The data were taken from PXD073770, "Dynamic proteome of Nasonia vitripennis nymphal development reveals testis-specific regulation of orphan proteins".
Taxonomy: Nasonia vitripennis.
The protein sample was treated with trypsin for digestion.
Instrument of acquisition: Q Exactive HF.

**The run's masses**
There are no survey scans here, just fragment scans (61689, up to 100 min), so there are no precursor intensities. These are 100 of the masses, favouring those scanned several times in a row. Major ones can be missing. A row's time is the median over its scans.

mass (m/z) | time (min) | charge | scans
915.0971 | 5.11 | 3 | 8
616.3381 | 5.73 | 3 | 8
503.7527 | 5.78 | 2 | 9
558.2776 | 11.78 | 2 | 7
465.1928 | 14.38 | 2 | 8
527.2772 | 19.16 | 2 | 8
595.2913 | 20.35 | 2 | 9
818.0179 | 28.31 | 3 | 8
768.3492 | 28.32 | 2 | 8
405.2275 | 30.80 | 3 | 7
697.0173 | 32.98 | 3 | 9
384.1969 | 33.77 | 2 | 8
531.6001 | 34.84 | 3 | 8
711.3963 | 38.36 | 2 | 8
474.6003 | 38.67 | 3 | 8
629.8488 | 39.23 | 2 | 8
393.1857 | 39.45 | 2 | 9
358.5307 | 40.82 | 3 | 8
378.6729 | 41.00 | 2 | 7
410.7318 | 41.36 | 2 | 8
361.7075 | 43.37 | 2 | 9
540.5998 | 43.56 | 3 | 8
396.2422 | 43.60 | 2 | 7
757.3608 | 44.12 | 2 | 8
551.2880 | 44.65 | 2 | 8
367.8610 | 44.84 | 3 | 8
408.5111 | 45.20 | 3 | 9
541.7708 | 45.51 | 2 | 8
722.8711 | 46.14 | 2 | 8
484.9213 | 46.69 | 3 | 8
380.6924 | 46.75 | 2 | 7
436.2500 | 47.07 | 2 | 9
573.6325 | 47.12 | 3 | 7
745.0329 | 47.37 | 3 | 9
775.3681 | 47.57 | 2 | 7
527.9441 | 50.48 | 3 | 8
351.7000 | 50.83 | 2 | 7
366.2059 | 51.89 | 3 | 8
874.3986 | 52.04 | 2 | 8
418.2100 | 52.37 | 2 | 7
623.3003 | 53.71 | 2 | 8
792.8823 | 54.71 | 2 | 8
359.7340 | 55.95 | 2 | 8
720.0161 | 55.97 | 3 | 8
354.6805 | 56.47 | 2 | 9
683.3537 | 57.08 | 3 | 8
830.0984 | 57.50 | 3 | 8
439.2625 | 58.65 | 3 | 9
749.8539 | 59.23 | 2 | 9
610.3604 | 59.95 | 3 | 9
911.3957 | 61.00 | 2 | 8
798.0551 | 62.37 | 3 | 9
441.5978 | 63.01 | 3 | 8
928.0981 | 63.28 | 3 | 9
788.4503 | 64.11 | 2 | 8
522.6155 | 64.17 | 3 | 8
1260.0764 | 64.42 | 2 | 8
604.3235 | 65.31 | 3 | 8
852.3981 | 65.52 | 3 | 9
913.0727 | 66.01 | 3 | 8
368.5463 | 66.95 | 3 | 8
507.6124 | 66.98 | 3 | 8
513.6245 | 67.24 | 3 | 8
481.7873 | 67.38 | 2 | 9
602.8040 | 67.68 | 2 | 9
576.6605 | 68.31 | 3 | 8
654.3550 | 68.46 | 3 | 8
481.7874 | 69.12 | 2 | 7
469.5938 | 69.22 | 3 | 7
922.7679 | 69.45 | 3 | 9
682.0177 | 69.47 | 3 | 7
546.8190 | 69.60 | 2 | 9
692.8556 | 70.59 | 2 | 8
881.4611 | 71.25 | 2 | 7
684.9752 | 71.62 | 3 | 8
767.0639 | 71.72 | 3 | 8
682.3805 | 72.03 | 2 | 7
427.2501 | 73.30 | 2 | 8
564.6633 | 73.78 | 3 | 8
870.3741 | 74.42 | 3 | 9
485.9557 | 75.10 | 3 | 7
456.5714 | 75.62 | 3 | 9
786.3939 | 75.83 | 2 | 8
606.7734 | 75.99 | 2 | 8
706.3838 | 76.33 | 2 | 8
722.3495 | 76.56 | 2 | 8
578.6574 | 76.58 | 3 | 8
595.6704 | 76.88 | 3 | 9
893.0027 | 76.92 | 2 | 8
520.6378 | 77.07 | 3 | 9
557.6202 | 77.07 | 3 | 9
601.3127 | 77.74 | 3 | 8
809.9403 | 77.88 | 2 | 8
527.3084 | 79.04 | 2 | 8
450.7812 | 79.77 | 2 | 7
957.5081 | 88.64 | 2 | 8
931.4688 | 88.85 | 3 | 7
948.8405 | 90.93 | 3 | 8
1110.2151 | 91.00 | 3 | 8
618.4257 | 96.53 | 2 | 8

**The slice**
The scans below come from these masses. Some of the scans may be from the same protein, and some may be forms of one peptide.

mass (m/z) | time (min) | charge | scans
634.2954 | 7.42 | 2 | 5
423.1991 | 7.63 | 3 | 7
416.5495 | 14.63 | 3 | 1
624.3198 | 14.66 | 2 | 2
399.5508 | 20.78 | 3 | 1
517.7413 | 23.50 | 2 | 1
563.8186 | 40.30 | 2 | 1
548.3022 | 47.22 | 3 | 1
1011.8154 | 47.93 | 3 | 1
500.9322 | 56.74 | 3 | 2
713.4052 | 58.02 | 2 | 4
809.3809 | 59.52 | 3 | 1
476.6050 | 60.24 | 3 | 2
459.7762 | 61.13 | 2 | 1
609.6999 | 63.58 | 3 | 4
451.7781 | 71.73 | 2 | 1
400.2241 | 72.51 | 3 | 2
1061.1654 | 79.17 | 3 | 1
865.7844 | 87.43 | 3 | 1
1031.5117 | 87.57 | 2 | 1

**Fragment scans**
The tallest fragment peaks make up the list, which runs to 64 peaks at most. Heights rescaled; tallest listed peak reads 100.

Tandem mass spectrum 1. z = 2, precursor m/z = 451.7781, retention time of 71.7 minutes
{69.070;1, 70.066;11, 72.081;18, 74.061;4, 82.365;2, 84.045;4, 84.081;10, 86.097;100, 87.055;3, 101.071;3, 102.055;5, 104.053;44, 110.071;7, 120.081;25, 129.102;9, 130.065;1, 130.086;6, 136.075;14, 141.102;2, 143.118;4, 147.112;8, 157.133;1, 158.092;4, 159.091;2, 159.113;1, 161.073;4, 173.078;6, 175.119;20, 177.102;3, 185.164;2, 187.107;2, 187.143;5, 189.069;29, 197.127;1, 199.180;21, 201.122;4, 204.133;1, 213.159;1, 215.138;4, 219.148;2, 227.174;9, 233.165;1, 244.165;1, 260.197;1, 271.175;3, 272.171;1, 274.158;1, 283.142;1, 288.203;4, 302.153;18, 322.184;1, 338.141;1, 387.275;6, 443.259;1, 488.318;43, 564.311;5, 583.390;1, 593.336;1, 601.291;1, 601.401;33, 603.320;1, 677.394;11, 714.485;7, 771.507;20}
Assignments: y(1)+ at 175.119, y(2)+ at 288.203, y(3)+ at 387.275, y(4)+ at 488.318, y(5)+ at 601.401, y(6)+ at 714.485, y(7)+ at 771.507, b(2)+ at 189.069, b(3)+ at 302.153, y(1)-NH3+ at 158.092, y(2)-NH3+ at 271.175, y(5)-H2O+ at 583.390, a(2)+ at 161.073, a(3)+ at 274.158, VL-CO internal at 185.164, LT-CO internal at 187.143, LT-H2O internal at 197.127, LL-CO internal at 199.180, TV internal at 201.122, VL internal at 213.159, LT internal at 215.138, LL internal at 227.174, V immonium at 72.081, T immonium at 74.061, L/I immonium at 86.097, M immonium at 104.053
Peptide: MGLLTVLR (confident, 99%)
Protein: Phosphoacetylglucosamine mutase (100117559, A0A7M7IQB0)

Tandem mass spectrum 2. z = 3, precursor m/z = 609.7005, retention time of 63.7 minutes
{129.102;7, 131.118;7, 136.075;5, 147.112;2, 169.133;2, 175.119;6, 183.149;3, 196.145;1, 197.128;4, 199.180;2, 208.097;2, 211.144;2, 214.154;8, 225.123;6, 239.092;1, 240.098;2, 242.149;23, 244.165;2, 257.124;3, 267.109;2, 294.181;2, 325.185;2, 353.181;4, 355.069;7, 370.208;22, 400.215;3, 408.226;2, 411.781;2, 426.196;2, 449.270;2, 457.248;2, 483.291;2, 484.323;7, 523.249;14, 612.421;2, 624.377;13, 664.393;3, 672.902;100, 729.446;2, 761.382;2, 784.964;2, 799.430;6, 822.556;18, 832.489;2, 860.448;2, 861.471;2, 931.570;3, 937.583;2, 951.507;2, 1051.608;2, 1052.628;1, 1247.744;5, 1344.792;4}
Assignments: y(1)+ at 175.119, y(4)+ at 484.323, y(5)+ at 612.421, y(7)+ at 822.556, y(7)++ at 411.781, y(8)+ at 937.583, y(11)+ at 1247.744, y(11)++ at 624.377, y(12)+ at 1344.792, y(12)++ at 672.902, y(13)++ at 729.446, b(2)+ at 242.149, b(3)+ at 370.208, b(4)+ at 483.291, y(12)-NH3++ at 664.393, y(14)-NH3++ at 784.964, b(2)-NH3+ at 225.123, b(3)-NH3+ at 353.181, a(2)+ at 214.154, PV-CO internal at 169.133, IP-CO internal at 183.149, PV internal at 197.128, IP internal at 211.144, QQ internal at 257.124, PPV internal at 294.181, PPVN internal at 408.226, PVND internal at 426.196, PPVND internal at 523.249
Peptide: IQQIPPVNDPLKPLVR (confident, 99%)
Protein: Phosphoacetylglucosamine mutase (100117559, A0A7M7IQB0)

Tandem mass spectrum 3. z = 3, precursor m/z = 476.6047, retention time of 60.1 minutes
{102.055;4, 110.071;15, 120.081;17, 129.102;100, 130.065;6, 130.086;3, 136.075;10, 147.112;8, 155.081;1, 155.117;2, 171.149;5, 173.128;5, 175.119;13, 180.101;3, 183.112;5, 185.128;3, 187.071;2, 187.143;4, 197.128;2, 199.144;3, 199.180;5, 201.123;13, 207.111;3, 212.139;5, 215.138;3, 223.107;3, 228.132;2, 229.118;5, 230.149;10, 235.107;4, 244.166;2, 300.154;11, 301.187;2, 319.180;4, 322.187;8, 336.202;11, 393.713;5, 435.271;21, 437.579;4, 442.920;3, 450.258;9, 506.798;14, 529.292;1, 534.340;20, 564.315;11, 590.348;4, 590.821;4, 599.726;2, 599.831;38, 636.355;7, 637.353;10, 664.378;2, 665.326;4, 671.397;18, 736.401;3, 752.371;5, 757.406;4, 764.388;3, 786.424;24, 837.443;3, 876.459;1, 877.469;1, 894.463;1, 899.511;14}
Assignments: y(1)+ at 175.119, y(2)+ at 322.187, y(3)+ at 435.271, y(4)+ at 534.340, y(5)+ at 671.397, y(5)++ at 336.202, y(6)+ at 786.424, y(6)++ at 393.713, y(7)+ at 899.511, y(7)++ at 450.258, y(8)++ at 506.798, y(9)++ at 564.315, y(10)++ at 599.831, y(11)+++ at 442.920, b(2)+ at 230.149, b(3)+ at 301.187, b(5)+ at 529.292, b(7)+ at 757.406, b(8)+ at 894.463, y(10)-H2O++ at 590.821, b(2)-H2O+ at 212.139, b(8)-H2O+ at 876.459, AD internal at 187.071, DI-CO internal at 201.123, DI internal at 229.118, ADI internal at 300.154, H immonium at 110.071, F immonium at 120.081, b(8)-H2O+ isotope at 877.469
Peptide: TKADILDHVLFR (confident, 99%)
Protein: Phosphoacetylglucosamine mutase (100117559, A0A7M7IQB0)

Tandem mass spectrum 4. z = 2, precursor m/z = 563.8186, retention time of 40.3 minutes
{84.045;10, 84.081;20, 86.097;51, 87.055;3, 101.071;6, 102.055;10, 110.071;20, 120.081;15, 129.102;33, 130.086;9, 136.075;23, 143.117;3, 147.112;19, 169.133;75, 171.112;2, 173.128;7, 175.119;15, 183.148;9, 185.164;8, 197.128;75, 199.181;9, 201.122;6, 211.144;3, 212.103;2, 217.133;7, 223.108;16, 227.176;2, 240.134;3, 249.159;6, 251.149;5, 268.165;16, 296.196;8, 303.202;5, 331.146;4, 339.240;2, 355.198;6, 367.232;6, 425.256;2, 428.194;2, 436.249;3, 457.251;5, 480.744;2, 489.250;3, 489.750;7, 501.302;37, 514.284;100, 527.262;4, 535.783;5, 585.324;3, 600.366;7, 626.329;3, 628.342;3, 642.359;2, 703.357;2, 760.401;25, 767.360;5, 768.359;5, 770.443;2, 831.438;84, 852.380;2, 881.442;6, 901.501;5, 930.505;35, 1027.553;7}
Assignments: y(1)+ at 147.112, y(3)+ at 303.202, y(5)+ at 501.302, y(6)+ at 600.366, y(7)+ at 760.401, y(8)+ at 831.438, y(9)+ at 930.505, y(10)+ at 1027.553, y(10)++ at 514.284, b(2)+ at 197.128, b(3)+ at 296.196, b(4)+ at 367.232, b(5)+ at 527.262, b(6)+ at 626.329, b(9)+ at 881.442, y(1)-H2O+ at 129.102, y(1)-NH3+ at 130.086, a(2)+ at 169.133, a(4)+ at 339.240, VA-CO internal at 143.117, VA internal at 171.112, PVA internal at 268.165, VPTG internal at 355.198, PVAC[Carbamidomethyl] internal at 428.194, K-NH3 immonium at 84.081
Peptide: VPVAC[Carbamidomethyl]VPTGVK (confident, 99%)
Protein: Phosphoacetylglucosamine mutase (100117559, A0A7M7IQB0)

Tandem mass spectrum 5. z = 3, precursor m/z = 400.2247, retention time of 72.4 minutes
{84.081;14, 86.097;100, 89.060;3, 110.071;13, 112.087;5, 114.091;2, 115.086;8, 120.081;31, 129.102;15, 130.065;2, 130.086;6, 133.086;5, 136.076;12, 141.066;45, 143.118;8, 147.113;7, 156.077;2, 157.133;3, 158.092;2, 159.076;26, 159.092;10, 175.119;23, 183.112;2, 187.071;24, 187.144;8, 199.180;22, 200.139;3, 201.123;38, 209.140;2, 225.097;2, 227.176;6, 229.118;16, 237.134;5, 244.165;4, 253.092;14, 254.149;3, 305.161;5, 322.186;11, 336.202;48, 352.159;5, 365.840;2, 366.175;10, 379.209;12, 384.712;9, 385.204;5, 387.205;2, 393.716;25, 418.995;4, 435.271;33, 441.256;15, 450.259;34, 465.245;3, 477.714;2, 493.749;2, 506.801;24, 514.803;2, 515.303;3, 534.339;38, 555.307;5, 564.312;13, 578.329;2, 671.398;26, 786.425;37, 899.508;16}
Against scan 3, this peptide measures about 229.14 Da lighter. The peaks in common include that scan's y(5)+, y(5)++, y(6)+, y(6)++, y(7)+, y(7)++, y(8)++ and y(9)++.
Assignments: y(1)+ at 175.119, y(2)+ at 322.186, y(3)+ at 435.271, y(4)+ at 534.339, y(5)+ at 671.398, y(5)++ at 336.202, y(6)+ at 786.425, y(6)++ at 393.716, y(7)+ at 899.508, y(7)++ at 450.259, y(8)++ at 506.801, y(9)++ at 564.312, b(2)+ at 187.071, y(1)-NH3+ at 158.092, y(2)-NH3+ at 305.161, y(6)-H2O++ at 384.712, y(6)-NH3++ at 385.204, y(7)-H2O++ at 441.256, y(9)-H2O++ at 555.307, a(2)+ at 159.076, IL-CO internal at 199.180, DI-CO internal at 201.123, HV-CO internal at 209.140, DH-CO internal at 225.097, IL internal at 227.176, DI internal at 229.118, HV internal at 237.134, DH internal at 253.092, DHV internal at 352.159, LDH internal at 366.175, LDHV internal at 465.245, L/I immonium at 86.097, H immonium at 110.071, R-NH3 immonium at 112.087, F immonium at 120.081
Peptide: ADILDHVLFR (confident, 99%)
Protein: Phosphoacetylglucosamine mutase (100117559, A0A7M7IQB0)

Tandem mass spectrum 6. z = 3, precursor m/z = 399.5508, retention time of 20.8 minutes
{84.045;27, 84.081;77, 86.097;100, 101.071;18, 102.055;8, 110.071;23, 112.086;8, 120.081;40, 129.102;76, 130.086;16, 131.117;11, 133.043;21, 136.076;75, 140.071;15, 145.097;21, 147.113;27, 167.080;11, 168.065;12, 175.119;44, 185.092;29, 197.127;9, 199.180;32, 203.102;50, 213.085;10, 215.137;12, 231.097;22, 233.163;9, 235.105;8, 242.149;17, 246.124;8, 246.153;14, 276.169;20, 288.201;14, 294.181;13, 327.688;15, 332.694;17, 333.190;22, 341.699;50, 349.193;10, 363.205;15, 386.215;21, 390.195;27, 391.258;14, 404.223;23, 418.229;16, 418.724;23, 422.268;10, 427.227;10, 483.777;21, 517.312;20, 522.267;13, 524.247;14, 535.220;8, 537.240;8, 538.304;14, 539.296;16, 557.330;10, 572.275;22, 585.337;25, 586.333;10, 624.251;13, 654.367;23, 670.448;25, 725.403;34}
Assignments: y(1)+ at 175.119, y(3)+ at 404.223, y(4)+ at 517.312, y(5)+ at 654.367, y(5)++ at 327.688, y(6)+ at 725.403, y(6)++ at 363.205, y(8)++ at 483.777, b(2)+ at 231.097, y(3)-H2O+ at 386.215, y(7)-H2O++ at 418.229, y(7)-NH3++ at 418.724, y(9)-H2O++ at 539.296, b(2)-H2O+ at 213.085, a(2)+ at 203.102, E-H2O immonium at 84.045, L/I immonium at 86.097, Q immonium at 101.071, E immonium at 102.055, H immonium at 110.071, R-NH3 immonium at 112.086
Peptide: TEIQAHITQR (confident, 99%)
Protein: RING-type domain-containing protein (A0A7M7HCY7)

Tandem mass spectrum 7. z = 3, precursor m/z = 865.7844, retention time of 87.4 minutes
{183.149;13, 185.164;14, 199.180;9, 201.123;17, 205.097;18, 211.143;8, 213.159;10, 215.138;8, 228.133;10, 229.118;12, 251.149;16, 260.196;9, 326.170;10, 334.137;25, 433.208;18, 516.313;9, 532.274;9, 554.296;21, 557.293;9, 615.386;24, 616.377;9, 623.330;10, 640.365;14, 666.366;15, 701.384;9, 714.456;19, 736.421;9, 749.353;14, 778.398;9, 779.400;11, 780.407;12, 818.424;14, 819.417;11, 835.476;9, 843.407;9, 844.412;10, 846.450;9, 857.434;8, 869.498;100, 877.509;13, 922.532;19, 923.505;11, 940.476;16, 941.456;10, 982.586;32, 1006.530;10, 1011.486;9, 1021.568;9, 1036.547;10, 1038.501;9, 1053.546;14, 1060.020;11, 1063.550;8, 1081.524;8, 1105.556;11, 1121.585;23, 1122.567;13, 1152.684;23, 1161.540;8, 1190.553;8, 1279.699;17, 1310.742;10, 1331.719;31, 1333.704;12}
Assignments: y(5)+ at 623.330, y(6)+ at 736.421, y(7)+ at 835.476, y(8)+ at 922.532, y(9)+ at 1021.568, y(11)+ at 1279.699, b(9)+ at 940.476, b(10)+ at 1053.546, b(19)++ at 1060.020, y(14)-NH3++ at 819.417, b(10)-NH3+ at 1036.547
Peptide: AKPNSAEELLFDEEVSVLFETVK at M+1 (probable, 90%)
Protein: Uncharacterized protein (A0A7M7QXF5)

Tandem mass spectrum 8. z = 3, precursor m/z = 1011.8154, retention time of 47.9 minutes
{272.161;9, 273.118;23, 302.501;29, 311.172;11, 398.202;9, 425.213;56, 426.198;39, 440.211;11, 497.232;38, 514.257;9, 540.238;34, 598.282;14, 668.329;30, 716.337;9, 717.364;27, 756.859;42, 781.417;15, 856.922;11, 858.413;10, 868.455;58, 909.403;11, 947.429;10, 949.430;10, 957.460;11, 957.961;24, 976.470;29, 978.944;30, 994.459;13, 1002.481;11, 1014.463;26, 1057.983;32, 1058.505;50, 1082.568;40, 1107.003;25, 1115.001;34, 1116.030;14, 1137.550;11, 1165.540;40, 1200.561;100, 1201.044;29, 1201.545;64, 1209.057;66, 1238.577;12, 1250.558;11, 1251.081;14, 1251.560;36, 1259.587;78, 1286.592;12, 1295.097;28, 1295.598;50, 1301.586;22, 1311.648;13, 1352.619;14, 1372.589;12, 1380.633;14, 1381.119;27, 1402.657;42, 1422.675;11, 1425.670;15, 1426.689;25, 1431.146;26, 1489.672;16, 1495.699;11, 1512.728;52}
Assignments: y(3)+ at 425.213, y(4)+ at 540.238, y(5)+ at 668.329, y(6)+ at 781.417, y(7)+ at 868.455, y(9)+ at 1082.568, y(11)+ at 1311.648, y(12)+ at 1425.670, y(13)+ at 1512.728, y(13)++ at 756.859, y(15)++ at 856.922, y(17)++ at 957.460, y(18)++ at 1014.463, y(19)++ at 1057.983, y(20)++ at 1115.001, y(21)++ at 1165.540, y(22)++ at 1209.057, y(23)++ at 1259.587, y(24)++ at 1295.097, y(26)++ at 1380.633, y(27)++ at 1431.146, b(3)+ at 272.161, b(6)+ at 514.257, y(13)-NH3+ at 1495.699, y(22)-NH3++ at 1200.561, y(23)-H2O++ at 1250.558, y(23)-NH3++ at 1251.081, y(24)-NH3++ at 1286.592, y(27)-NH3++ at 1422.675, b(4)-H2O+ at 311.172, b(5)-NH3+ at 426.198, b(6)-NH3+ at 497.232, b(7)-NH3+ at 598.282, b(14)-H2O+ at 1301.586, b(26)-NH3++ at 1295.598, TGN internal at 273.118, y(17)++ isotope at 957.961
Peptide: GLTGNATSTNSNSNSISNNDTLSLKDSYR at M+2 (confident, 98%)
Protein: Uncharacterized protein (A0A7M7QXF5)

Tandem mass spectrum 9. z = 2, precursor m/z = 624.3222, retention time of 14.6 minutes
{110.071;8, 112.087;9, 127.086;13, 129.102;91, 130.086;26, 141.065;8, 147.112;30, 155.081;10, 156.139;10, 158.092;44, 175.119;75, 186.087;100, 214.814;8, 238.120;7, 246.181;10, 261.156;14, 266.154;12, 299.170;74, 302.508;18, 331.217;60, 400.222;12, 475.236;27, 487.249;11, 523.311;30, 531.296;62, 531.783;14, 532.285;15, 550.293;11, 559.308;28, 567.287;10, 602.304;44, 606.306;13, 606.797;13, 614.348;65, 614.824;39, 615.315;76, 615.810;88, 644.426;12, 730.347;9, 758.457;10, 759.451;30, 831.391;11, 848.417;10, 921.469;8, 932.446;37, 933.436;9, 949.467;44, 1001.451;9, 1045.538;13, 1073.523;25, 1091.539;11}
Assignments: y(1)+ at 175.119, y(2)+ at 331.217, y(4)+ at 531.296, y(7)+ at 848.417, y(8)+ at 949.467, y(8)++ at 475.236, y(9)++ at 531.783, b(2)+ at 186.087, b(3)+ at 299.170, b(4)+ at 400.222, b(6)+ at 602.304, b(10)+ at 1073.523, y(6)-NH3+ at 730.347, y(7)-NH3+ at 831.391, y(8)-NH3+ at 932.446, y(9)-NH3+ at 1045.538, a(2)+ at 158.092, parent-H2O++ at 615.315, parent-NH3++ at 615.810, R-NH3 immonium at 112.087, y(9)++ isotope at 532.285
Peptide: NAITTTDAERR (confident, 99%)
Protein: Phosphoacetylglucosamine mutase (100117559, A0A7M7IQB0)

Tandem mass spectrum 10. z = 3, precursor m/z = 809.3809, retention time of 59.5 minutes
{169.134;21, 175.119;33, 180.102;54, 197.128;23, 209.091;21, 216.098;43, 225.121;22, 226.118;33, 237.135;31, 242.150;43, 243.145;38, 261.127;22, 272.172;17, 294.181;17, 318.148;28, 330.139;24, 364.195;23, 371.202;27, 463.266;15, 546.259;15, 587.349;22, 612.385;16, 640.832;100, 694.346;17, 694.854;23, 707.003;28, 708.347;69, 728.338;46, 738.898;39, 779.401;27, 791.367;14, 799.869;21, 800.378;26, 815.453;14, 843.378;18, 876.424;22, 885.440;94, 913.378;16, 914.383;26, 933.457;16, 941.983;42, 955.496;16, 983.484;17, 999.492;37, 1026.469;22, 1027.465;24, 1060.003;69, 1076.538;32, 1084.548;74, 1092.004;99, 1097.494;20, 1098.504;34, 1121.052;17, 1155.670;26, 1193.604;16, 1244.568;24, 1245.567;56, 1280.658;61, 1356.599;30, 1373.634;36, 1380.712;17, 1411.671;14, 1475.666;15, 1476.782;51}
Assignments: y(1)+ at 175.119, y(12)+ at 1280.658, y(12)++ at 640.832, y(14)+ at 1476.782, y(14)++ at 738.898, y(18)++ at 983.484, b(2)+ at 216.098, b(3)+ at 330.139
Peptide: SQNMTEC[Carbamidomethyl]VPVPSSEHVAEIVGR (probable, 90%)
Protein: RING-type domain-containing protein (A0A7M7HCY7)

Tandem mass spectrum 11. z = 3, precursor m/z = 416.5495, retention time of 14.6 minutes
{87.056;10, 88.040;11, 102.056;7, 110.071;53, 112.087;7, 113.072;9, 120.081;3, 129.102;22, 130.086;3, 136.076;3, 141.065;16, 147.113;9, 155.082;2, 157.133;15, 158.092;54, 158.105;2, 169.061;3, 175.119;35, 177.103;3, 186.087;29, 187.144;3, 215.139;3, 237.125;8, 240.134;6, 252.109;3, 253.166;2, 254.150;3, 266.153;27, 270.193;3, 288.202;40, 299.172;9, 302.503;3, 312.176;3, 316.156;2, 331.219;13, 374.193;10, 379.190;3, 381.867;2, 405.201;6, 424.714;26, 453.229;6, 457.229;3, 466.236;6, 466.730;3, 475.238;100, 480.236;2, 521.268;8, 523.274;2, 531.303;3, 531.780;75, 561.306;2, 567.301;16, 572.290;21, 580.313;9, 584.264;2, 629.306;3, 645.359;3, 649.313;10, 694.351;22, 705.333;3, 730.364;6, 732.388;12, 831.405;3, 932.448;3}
Same neutral mass as scan 9, in a different charge state and at about the same time. Recurring here: that scan's b(2)+, b(3)+, y(1)+, y(2)+, y(4)+, y(8)++ and y(9)++.
Assignments: y(1)+ at 175.119, y(2)+ at 331.219, y(4)+ at 531.303, y(4)++ at 266.153, y(6)++ at 374.193, y(7)++ at 424.714, y(8)++ at 475.238, y(9)++ at 531.780, y(10)++ at 567.301, b(2)+ at 186.087, b(3)+ at 299.172, y(5)-NH3+ at 629.306, y(8)-NH3+ at 932.448, y(8)-H2O++ at 466.236, y(8)-NH3++ at 466.730, b(2)-NH3+ at 169.061, a(1)+ at 87.056, a(2)+ at 158.092, IT-CO internal at 187.144, IT internal at 215.139, D immonium at 88.040, E immonium at 102.056, R-NH3 immonium at 112.087
Peptide: NAITTTDAERR (confident, 99%)
Protein: Phosphoacetylglucosamine mutase (100117559, A0A7M7IQB0)

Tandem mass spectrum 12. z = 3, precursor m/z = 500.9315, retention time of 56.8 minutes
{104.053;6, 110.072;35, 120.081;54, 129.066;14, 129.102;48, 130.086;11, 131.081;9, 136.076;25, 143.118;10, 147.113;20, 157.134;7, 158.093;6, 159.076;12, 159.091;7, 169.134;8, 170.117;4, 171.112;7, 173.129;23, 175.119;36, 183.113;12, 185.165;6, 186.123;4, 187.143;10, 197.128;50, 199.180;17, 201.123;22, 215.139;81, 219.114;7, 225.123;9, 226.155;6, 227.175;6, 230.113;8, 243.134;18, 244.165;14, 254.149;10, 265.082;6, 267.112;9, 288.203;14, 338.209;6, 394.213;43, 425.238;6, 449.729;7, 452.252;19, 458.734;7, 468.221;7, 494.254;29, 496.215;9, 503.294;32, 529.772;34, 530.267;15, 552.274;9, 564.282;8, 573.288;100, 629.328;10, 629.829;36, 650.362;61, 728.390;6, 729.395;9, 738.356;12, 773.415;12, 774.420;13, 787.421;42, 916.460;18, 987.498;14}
Assignments: y(1)+ at 175.119, y(2)+ at 288.203, y(4)+ at 503.294, y(5)+ at 650.362, y(6)+ at 787.421, y(6)++ at 394.213, y(7)+ at 916.460, y(7)++ at 458.734, y(8)+ at 987.498, y(8)++ at 494.254, y(9)++ at 529.772, y(10)++ at 573.288, y(11)++ at 629.829, b(2)+ at 243.134, y(1)-NH3+ at 158.093, y(7)-H2O++ at 449.729, y(10)-H2O++ at 564.282, b(2)-H2O+ at 225.123, b(3)-H2O+ at 338.209, b(4)-H2O+ at 425.238, a(2)+ at 215.139, SA-CO internal at 131.081, SA internal at 159.076, LS-CO internal at 173.129, LS-H2O internal at 183.113, IL-CO internal at 199.180, LS internal at 201.123, IL internal at 227.175, SAA internal at 230.113, H immonium at 110.072, F immonium at 120.081
Peptide: EILSAAEHFSQIR (confident, 99%)
Protein: RING-type domain-containing protein (A0A7M7HCY7)

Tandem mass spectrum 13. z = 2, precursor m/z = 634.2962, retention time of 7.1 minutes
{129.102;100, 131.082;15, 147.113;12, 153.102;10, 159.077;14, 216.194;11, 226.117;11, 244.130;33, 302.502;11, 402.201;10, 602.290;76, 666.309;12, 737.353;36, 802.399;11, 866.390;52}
Assignments: y(6)+ at 666.309, y(8)+ at 866.390, b(2)+ at 159.077, b(4)+ at 402.201, b(6)+ at 602.290, a(2)+ at 131.082, KD internal at 244.130
Peptide: ASKDAENEGFLS (probable, 85%)
Protein: Tetratricopeptide repeat protein 29 (A0A7M7QB89)

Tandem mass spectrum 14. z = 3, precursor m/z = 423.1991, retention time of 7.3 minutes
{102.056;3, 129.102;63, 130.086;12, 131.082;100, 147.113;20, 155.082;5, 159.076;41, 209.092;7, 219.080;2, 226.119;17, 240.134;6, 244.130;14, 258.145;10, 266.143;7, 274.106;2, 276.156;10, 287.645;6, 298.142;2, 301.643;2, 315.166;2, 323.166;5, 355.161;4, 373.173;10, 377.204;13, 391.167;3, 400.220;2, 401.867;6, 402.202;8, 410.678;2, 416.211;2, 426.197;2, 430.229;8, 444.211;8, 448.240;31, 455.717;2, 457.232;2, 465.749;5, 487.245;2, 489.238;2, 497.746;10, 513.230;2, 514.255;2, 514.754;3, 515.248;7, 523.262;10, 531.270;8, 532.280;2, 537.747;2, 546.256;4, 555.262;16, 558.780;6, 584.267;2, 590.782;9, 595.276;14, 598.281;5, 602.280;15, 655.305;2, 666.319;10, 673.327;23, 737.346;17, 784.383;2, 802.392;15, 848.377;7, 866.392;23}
Assignments: y(6)+ at 666.319, y(8)+ at 866.392, y(10)++ at 555.262, b(2)+ at 159.076, b(4)+ at 402.202, b(6)+ at 602.280, b(6)++ at 301.643, y(8)-H2O+ at 848.377, y(10)-H2O++ at 546.256, b(6)-H2O+ at 584.267, a(2)+ at 131.082, KDA internal at 315.166, KDAE internal at 444.211, E immonium at 102.056
Peptide: ASKDAENEGFLS (unlikely, 30%); SSQVGSSADSGSAK (unlikely, 10%)
Protein: Tetratricopeptide repeat protein 29 (A0A7M7QB89), if the peptide is right

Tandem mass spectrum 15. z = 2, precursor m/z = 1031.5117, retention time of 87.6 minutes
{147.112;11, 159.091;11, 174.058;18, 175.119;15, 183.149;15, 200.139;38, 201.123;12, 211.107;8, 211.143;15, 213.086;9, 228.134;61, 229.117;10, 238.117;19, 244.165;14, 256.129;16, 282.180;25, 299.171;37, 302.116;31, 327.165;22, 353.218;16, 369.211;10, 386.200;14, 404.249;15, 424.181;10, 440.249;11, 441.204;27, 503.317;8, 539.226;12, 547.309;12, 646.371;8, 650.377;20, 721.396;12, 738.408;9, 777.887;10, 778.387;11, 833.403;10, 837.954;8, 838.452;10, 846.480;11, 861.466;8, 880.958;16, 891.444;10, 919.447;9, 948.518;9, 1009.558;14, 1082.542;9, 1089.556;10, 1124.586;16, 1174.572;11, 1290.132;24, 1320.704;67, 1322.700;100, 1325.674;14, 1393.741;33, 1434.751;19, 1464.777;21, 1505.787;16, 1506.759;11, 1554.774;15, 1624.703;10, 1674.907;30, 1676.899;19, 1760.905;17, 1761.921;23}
Assignments: y(1)+ at 147.112, y(5)+ at 547.309, y(6)+ at 646.371, y(8)+ at 846.480, y(9)+ at 1009.558, y(10)+ at 1124.586, y(12)+ at 1320.704, y(13)+ at 1434.751, y(14)+ at 1505.787, y(17)+ at 1760.905, y(17)++ at 880.958, b(1)+ at 174.058, b(2)+ at 302.116, y(2)-H2O+ at 200.139, y(2)-NH3+ at 201.123, b(5)-H2O+ at 539.226, PSA-H2O internal at 238.117, PSA internal at 256.129, PSAA internal at 327.165, y(17)+ isotope at 1761.921
Peptide: [Acetyl]-MQPSAANPVDYSLVESLAK (confident, 99%)
Protein: Phosphoacetylglucosamine mutase (100117559, A0A7M7IQB0)

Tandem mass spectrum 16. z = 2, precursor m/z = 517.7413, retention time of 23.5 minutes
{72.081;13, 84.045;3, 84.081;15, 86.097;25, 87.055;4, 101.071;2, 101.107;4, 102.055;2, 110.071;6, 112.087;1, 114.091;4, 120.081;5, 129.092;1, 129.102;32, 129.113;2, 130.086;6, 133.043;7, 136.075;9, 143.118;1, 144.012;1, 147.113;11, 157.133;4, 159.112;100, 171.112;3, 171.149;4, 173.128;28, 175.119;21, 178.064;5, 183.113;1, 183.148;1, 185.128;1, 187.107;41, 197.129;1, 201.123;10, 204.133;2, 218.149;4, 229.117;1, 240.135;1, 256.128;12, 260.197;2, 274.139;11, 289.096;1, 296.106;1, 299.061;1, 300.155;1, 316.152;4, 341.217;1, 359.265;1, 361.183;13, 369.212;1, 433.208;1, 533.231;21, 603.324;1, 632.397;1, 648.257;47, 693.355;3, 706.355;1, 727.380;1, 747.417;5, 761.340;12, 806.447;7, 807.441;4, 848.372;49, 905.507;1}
Assignments: y(1)+ at 175.119, y(3)+ at 361.183, y(5)+ at 533.231, y(6)+ at 648.257, y(7)+ at 761.340, y(8)+ at 848.372, b(2)+ at 187.107, b(3)+ at 274.139, b(3)-H2O+ at 256.128, b(4)-H2O+ at 369.212, a(2)+ at 159.112, SI-CO internal at 173.128, SI-H2O internal at 183.113, SI internal at 201.123, ID internal at 229.117, SID internal at 316.152, V immonium at 72.081, L/I immonium at 86.097, R-NH3 immonium at 112.087, R immonium at 129.113
Peptide: SVSIDGDADR (confident, 99%)
Protein: Phosphoacetylglucosamine mutase (100117559, A0A7M7IQB0)

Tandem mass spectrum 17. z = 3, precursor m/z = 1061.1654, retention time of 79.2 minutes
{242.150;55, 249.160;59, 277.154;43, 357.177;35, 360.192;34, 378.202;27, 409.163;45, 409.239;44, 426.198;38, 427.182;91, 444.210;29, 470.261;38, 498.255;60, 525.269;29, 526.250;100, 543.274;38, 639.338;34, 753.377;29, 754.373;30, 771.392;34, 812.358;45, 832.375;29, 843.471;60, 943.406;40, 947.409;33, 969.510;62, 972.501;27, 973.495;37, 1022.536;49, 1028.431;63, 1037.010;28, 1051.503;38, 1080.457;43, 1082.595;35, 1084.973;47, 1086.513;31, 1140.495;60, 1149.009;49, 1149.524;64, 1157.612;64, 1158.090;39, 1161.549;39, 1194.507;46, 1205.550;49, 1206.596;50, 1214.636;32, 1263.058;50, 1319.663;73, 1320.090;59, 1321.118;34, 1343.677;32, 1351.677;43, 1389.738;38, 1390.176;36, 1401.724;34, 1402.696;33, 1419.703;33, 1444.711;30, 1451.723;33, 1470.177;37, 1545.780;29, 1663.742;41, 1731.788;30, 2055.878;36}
Assignments: y(3)+ at 409.239, y(7)+ at 812.358, y(8)+ at 943.406, y(9)+ at 1080.457, y(10)+ at 1194.507, y(15)+ at 1663.742, y(15)++ at 832.375, y(18)+ at 2055.878, y(18)++ at 1028.431, y(19)++ at 1084.973, y(20)++ at 1149.009, y(21)++ at 1205.550, y(22)++ at 1263.058, y(26)++ at 1470.177, b(2)+ at 242.150, b(4)+ at 444.210, b(5)+ at 543.274, b(7)+ at 771.392, b(12)+ at 1402.696, y(20)-NH3++ at 1140.495, b(4)-H2O+ at 426.198, b(4)-NH3+ at 427.182, b(5)-H2O+ at 525.269, b(5)-NH3+ at 526.250, b(6)-NH3+ at 639.338, b(7)-H2O+ at 753.377, b(7)-NH3+ at 754.373, b(24)-H2O++ at 1320.090, IY-CO internal at 249.160, IY internal at 277.154, DIQ internal at 357.177, IDIQ internal at 470.261
Peptide: QLSDVIDIQIYNDGNGQLNHMC[Carbamidomethyl]GADYVK at M+1 (confident, 99%)
Protein: Phosphoacetylglucosamine mutase (100117559, A0A7M7IQB0)

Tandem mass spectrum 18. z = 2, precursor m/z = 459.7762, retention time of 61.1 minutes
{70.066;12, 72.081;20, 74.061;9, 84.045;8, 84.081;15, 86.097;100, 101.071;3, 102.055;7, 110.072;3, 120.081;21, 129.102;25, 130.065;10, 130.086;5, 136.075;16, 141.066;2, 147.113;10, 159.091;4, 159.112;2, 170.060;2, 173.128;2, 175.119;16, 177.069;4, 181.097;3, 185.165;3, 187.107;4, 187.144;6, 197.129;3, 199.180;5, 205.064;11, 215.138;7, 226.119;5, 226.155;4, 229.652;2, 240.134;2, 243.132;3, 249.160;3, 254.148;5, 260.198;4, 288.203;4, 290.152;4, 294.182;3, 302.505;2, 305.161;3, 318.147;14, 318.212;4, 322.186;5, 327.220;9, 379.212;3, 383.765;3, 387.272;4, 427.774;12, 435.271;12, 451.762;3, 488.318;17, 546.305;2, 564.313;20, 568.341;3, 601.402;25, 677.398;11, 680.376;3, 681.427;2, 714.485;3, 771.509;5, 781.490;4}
Against scan 1, the neutral mass is about 16.00 Da heavier. Recurring here: scan 1's y(1)+, y(2)+, y(3)+, y(4)+, y(5)+, y(6)+ and y(7)+. Shifted by that mass: that scan's b(2)+ to 205.064, b(3)+ to 318.147.
Assignments: y(1)+ at 175.119, y(2)+ at 288.203, y(3)+ at 387.272, y(4)+ at 488.318, y(5)+ at 601.402, y(6)+ at 714.485, y(7)+ at 771.509, b(2)+ at 205.064, b(3)+ at 318.147, b(2)-CH4SO+ at 141.066, b(3)-CH4SO+ at 254.148, a(2)+ at 177.069, a(3)+ at 290.152, parent-CH4SO++ at 427.774, LT-CO internal at 187.144, LT-H2O internal at 197.129, LT internal at 215.138, V immonium at 72.081, T immonium at 74.061, L/I immonium at 86.097
Peptide: M[Oxidation]GLLTVLR (confident, 99%)
Protein: Phosphoacetylglucosamine mutase (100117559, A0A7M7IQB0)

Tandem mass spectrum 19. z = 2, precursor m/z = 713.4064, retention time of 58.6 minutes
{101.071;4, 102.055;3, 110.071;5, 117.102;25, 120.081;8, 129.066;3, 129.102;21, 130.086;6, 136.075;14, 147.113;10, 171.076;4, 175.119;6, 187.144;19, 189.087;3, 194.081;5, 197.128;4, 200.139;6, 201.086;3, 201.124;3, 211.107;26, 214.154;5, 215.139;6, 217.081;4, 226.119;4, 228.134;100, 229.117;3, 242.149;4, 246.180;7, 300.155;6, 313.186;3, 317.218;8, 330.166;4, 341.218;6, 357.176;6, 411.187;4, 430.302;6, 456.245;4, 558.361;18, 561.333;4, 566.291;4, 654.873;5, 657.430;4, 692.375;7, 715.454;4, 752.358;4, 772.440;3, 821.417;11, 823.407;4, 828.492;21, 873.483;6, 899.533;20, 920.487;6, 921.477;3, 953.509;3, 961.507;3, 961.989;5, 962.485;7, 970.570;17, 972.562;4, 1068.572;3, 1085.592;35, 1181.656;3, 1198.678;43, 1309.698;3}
Assignments: y(1)+ at 147.113, y(2)+ at 246.180, y(3)+ at 317.218, y(4)+ at 430.302, y(6)+ at 558.361, y(7)+ at 657.430, y(9)+ at 828.492, y(10)+ at 899.533, y(11)+ at 970.570, y(12)+ at 1085.592, y(13)+ at 1198.678, b(2)+ at 228.134, b(3)+ at 341.218, b(4)+ at 456.245, y(1)-H2O+ at 129.102, y(1)-NH3+ at 130.086, y(12)-NH3+ at 1068.572, y(13)-NH3+ at 1181.656, y(14)-NH3+ at 1309.698, b(2)-NH3+ at 211.107, b(8)-NH3+ at 752.358, a(2)+ at 200.139, GA internal at 129.066, ID-CO internal at 201.124, QI-CO internal at 214.154, ID internal at 229.117, QI internal at 242.149, IDA internal at 300.155, GALA internal at 313.186, QID internal at 357.176, Q immonium at 101.071
Peptide: VQIDAANGVGALAVK (confident, 99%)
Protein: Phosphoacetylglucosamine mutase (100117559, A0A7M7IQB0)

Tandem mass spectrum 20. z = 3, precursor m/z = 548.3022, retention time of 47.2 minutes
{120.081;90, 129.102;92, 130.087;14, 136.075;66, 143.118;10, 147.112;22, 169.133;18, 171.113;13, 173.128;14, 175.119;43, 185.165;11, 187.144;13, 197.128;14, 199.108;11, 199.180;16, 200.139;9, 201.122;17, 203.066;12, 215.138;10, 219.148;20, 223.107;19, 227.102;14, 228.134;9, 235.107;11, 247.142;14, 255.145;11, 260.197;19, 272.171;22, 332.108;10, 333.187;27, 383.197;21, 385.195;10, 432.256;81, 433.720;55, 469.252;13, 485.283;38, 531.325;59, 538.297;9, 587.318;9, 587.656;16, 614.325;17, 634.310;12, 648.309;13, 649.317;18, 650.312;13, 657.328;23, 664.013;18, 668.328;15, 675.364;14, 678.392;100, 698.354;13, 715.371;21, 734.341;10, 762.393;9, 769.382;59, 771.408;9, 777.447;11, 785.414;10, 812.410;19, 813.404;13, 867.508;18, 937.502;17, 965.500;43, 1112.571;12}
Assignments: y(1)+ at 175.119, y(3)+ at 333.187, y(4)+ at 432.256, y(5)+ at 531.325, y(6)+ at 678.392, b(2)+ at 199.108, b(7)+ at 769.382, b(7)++ at 385.195, b(8)++ at 433.720, b(9)+ at 965.500, b(10)+ at 1112.571, a(2)+ at 171.113, a(9)+ at 937.502, PV-CO internal at 169.133, VT-CO internal at 173.128, PV internal at 197.128, VT internal at 201.122, VF-CO internal at 219.148, EP internal at 227.102, VF internal at 247.142, F immonium at 120.081
Peptide: TPVRGEEPVFVVTGR (confident, 99%)
Protein: RING-type domain-containing protein (A0A7M7HCY7)

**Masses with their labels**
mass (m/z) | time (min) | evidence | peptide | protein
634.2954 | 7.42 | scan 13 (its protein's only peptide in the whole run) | ASKDAENEGFLS | Tetratricopeptide repeat protein 29 (A0A7M7QB89) (rests on one peptide)
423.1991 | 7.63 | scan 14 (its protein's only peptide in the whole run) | ASKDAENEGFLS (only a guess) | Tetratricopeptide repeat protein 29 (A0A7M7QB89), if the peptide is right (rests on one peptide)
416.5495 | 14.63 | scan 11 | NAITTTDAERR | Phosphoacetylglucosamine mutase (A0A7M7IQB0)
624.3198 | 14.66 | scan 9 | NAITTTDAERR | Phosphoacetylglucosamine mutase (A0A7M7IQB0)
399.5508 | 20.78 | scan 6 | TEIQAHITQR | RING-type domain-containing protein (A0A7M7HCY7)
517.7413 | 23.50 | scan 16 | SVSIDGDADR | Phosphoacetylglucosamine mutase (A0A7M7IQB0)
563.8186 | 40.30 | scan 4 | VPVAC[Carbamidomethyl]VPTGVK | Phosphoacetylglucosamine mutase (A0A7M7IQB0)
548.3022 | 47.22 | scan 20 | TPVRGEEPVFVVTGR | RING-type domain-containing protein (A0A7M7HCY7)
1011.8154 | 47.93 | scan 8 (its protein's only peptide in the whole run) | GLTGNATSTNSNSNSISNNDTLSLKDSYR at M+2 | Uncharacterized protein (A0A7M7QXF5) (rests on one peptide)
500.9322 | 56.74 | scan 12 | EILSAAEHFSQIR | RING-type domain-containing protein (A0A7M7HCY7)
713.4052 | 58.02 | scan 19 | VQIDAANGVGALAVK | Phosphoacetylglucosamine mutase (A0A7M7IQB0)
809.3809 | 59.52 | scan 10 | SQNMTEC[Carbamidomethyl]VPVPSSEHVAEIVGR | RING-type domain-containing protein (A0A7M7HCY7)
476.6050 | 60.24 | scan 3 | TKADILDHVLFR | Phosphoacetylglucosamine mutase (A0A7M7IQB0)
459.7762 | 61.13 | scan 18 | M[Oxidation]GLLTVLR | Phosphoacetylglucosamine mutase (A0A7M7IQB0)
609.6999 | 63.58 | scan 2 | IQQIPPVNDPLKPLVR | Phosphoacetylglucosamine mutase (A0A7M7IQB0)
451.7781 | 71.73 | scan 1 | MGLLTVLR | Phosphoacetylglucosamine mutase (A0A7M7IQB0)
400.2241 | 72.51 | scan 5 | ADILDHVLFR | Phosphoacetylglucosamine mutase (A0A7M7IQB0)
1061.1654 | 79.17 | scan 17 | QLSDVIDIQIYNDGNGQLNHMC[Carbamidomethyl]GADYVK at M+1 | Phosphoacetylglucosamine mutase (A0A7M7IQB0)
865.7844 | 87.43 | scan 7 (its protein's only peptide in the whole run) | AKPNSAEELLFDEEVSVLFETVK at M+1 | Uncharacterized protein (A0A7M7QXF5) (rests on one peptide)
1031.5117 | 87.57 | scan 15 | [Acetyl]-MQPSAANPVDYSLVESLAK | Phosphoacetylglucosamine mutase (A0A7M7IQB0)

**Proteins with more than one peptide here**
- Scans 1, 2, 3, 4, 5, 9, 11, 15, 16, 17, 18 and 19: 10 peptides of Phosphoacetylglucosamine mutase (100117559, A0A7M7IQB0). These scans cover residues 1-19, 39-58, 217-231, 236-289, 352-362 and 470-480 of its 551 residues.
- Scans 6, 10, 12 and 20: 4 peptides of RING-type domain-containing protein (A0A7M7HCY7). These scans cover residues 105-126, 144-158, 168-180 and 263-272 of its 462 residues.
- Scans 7 and 8: 2 peptides of Uncharacterized protein (A0A7M7QXF5). These scans cover residues 766-788 and 932-960 of its 1336 residues.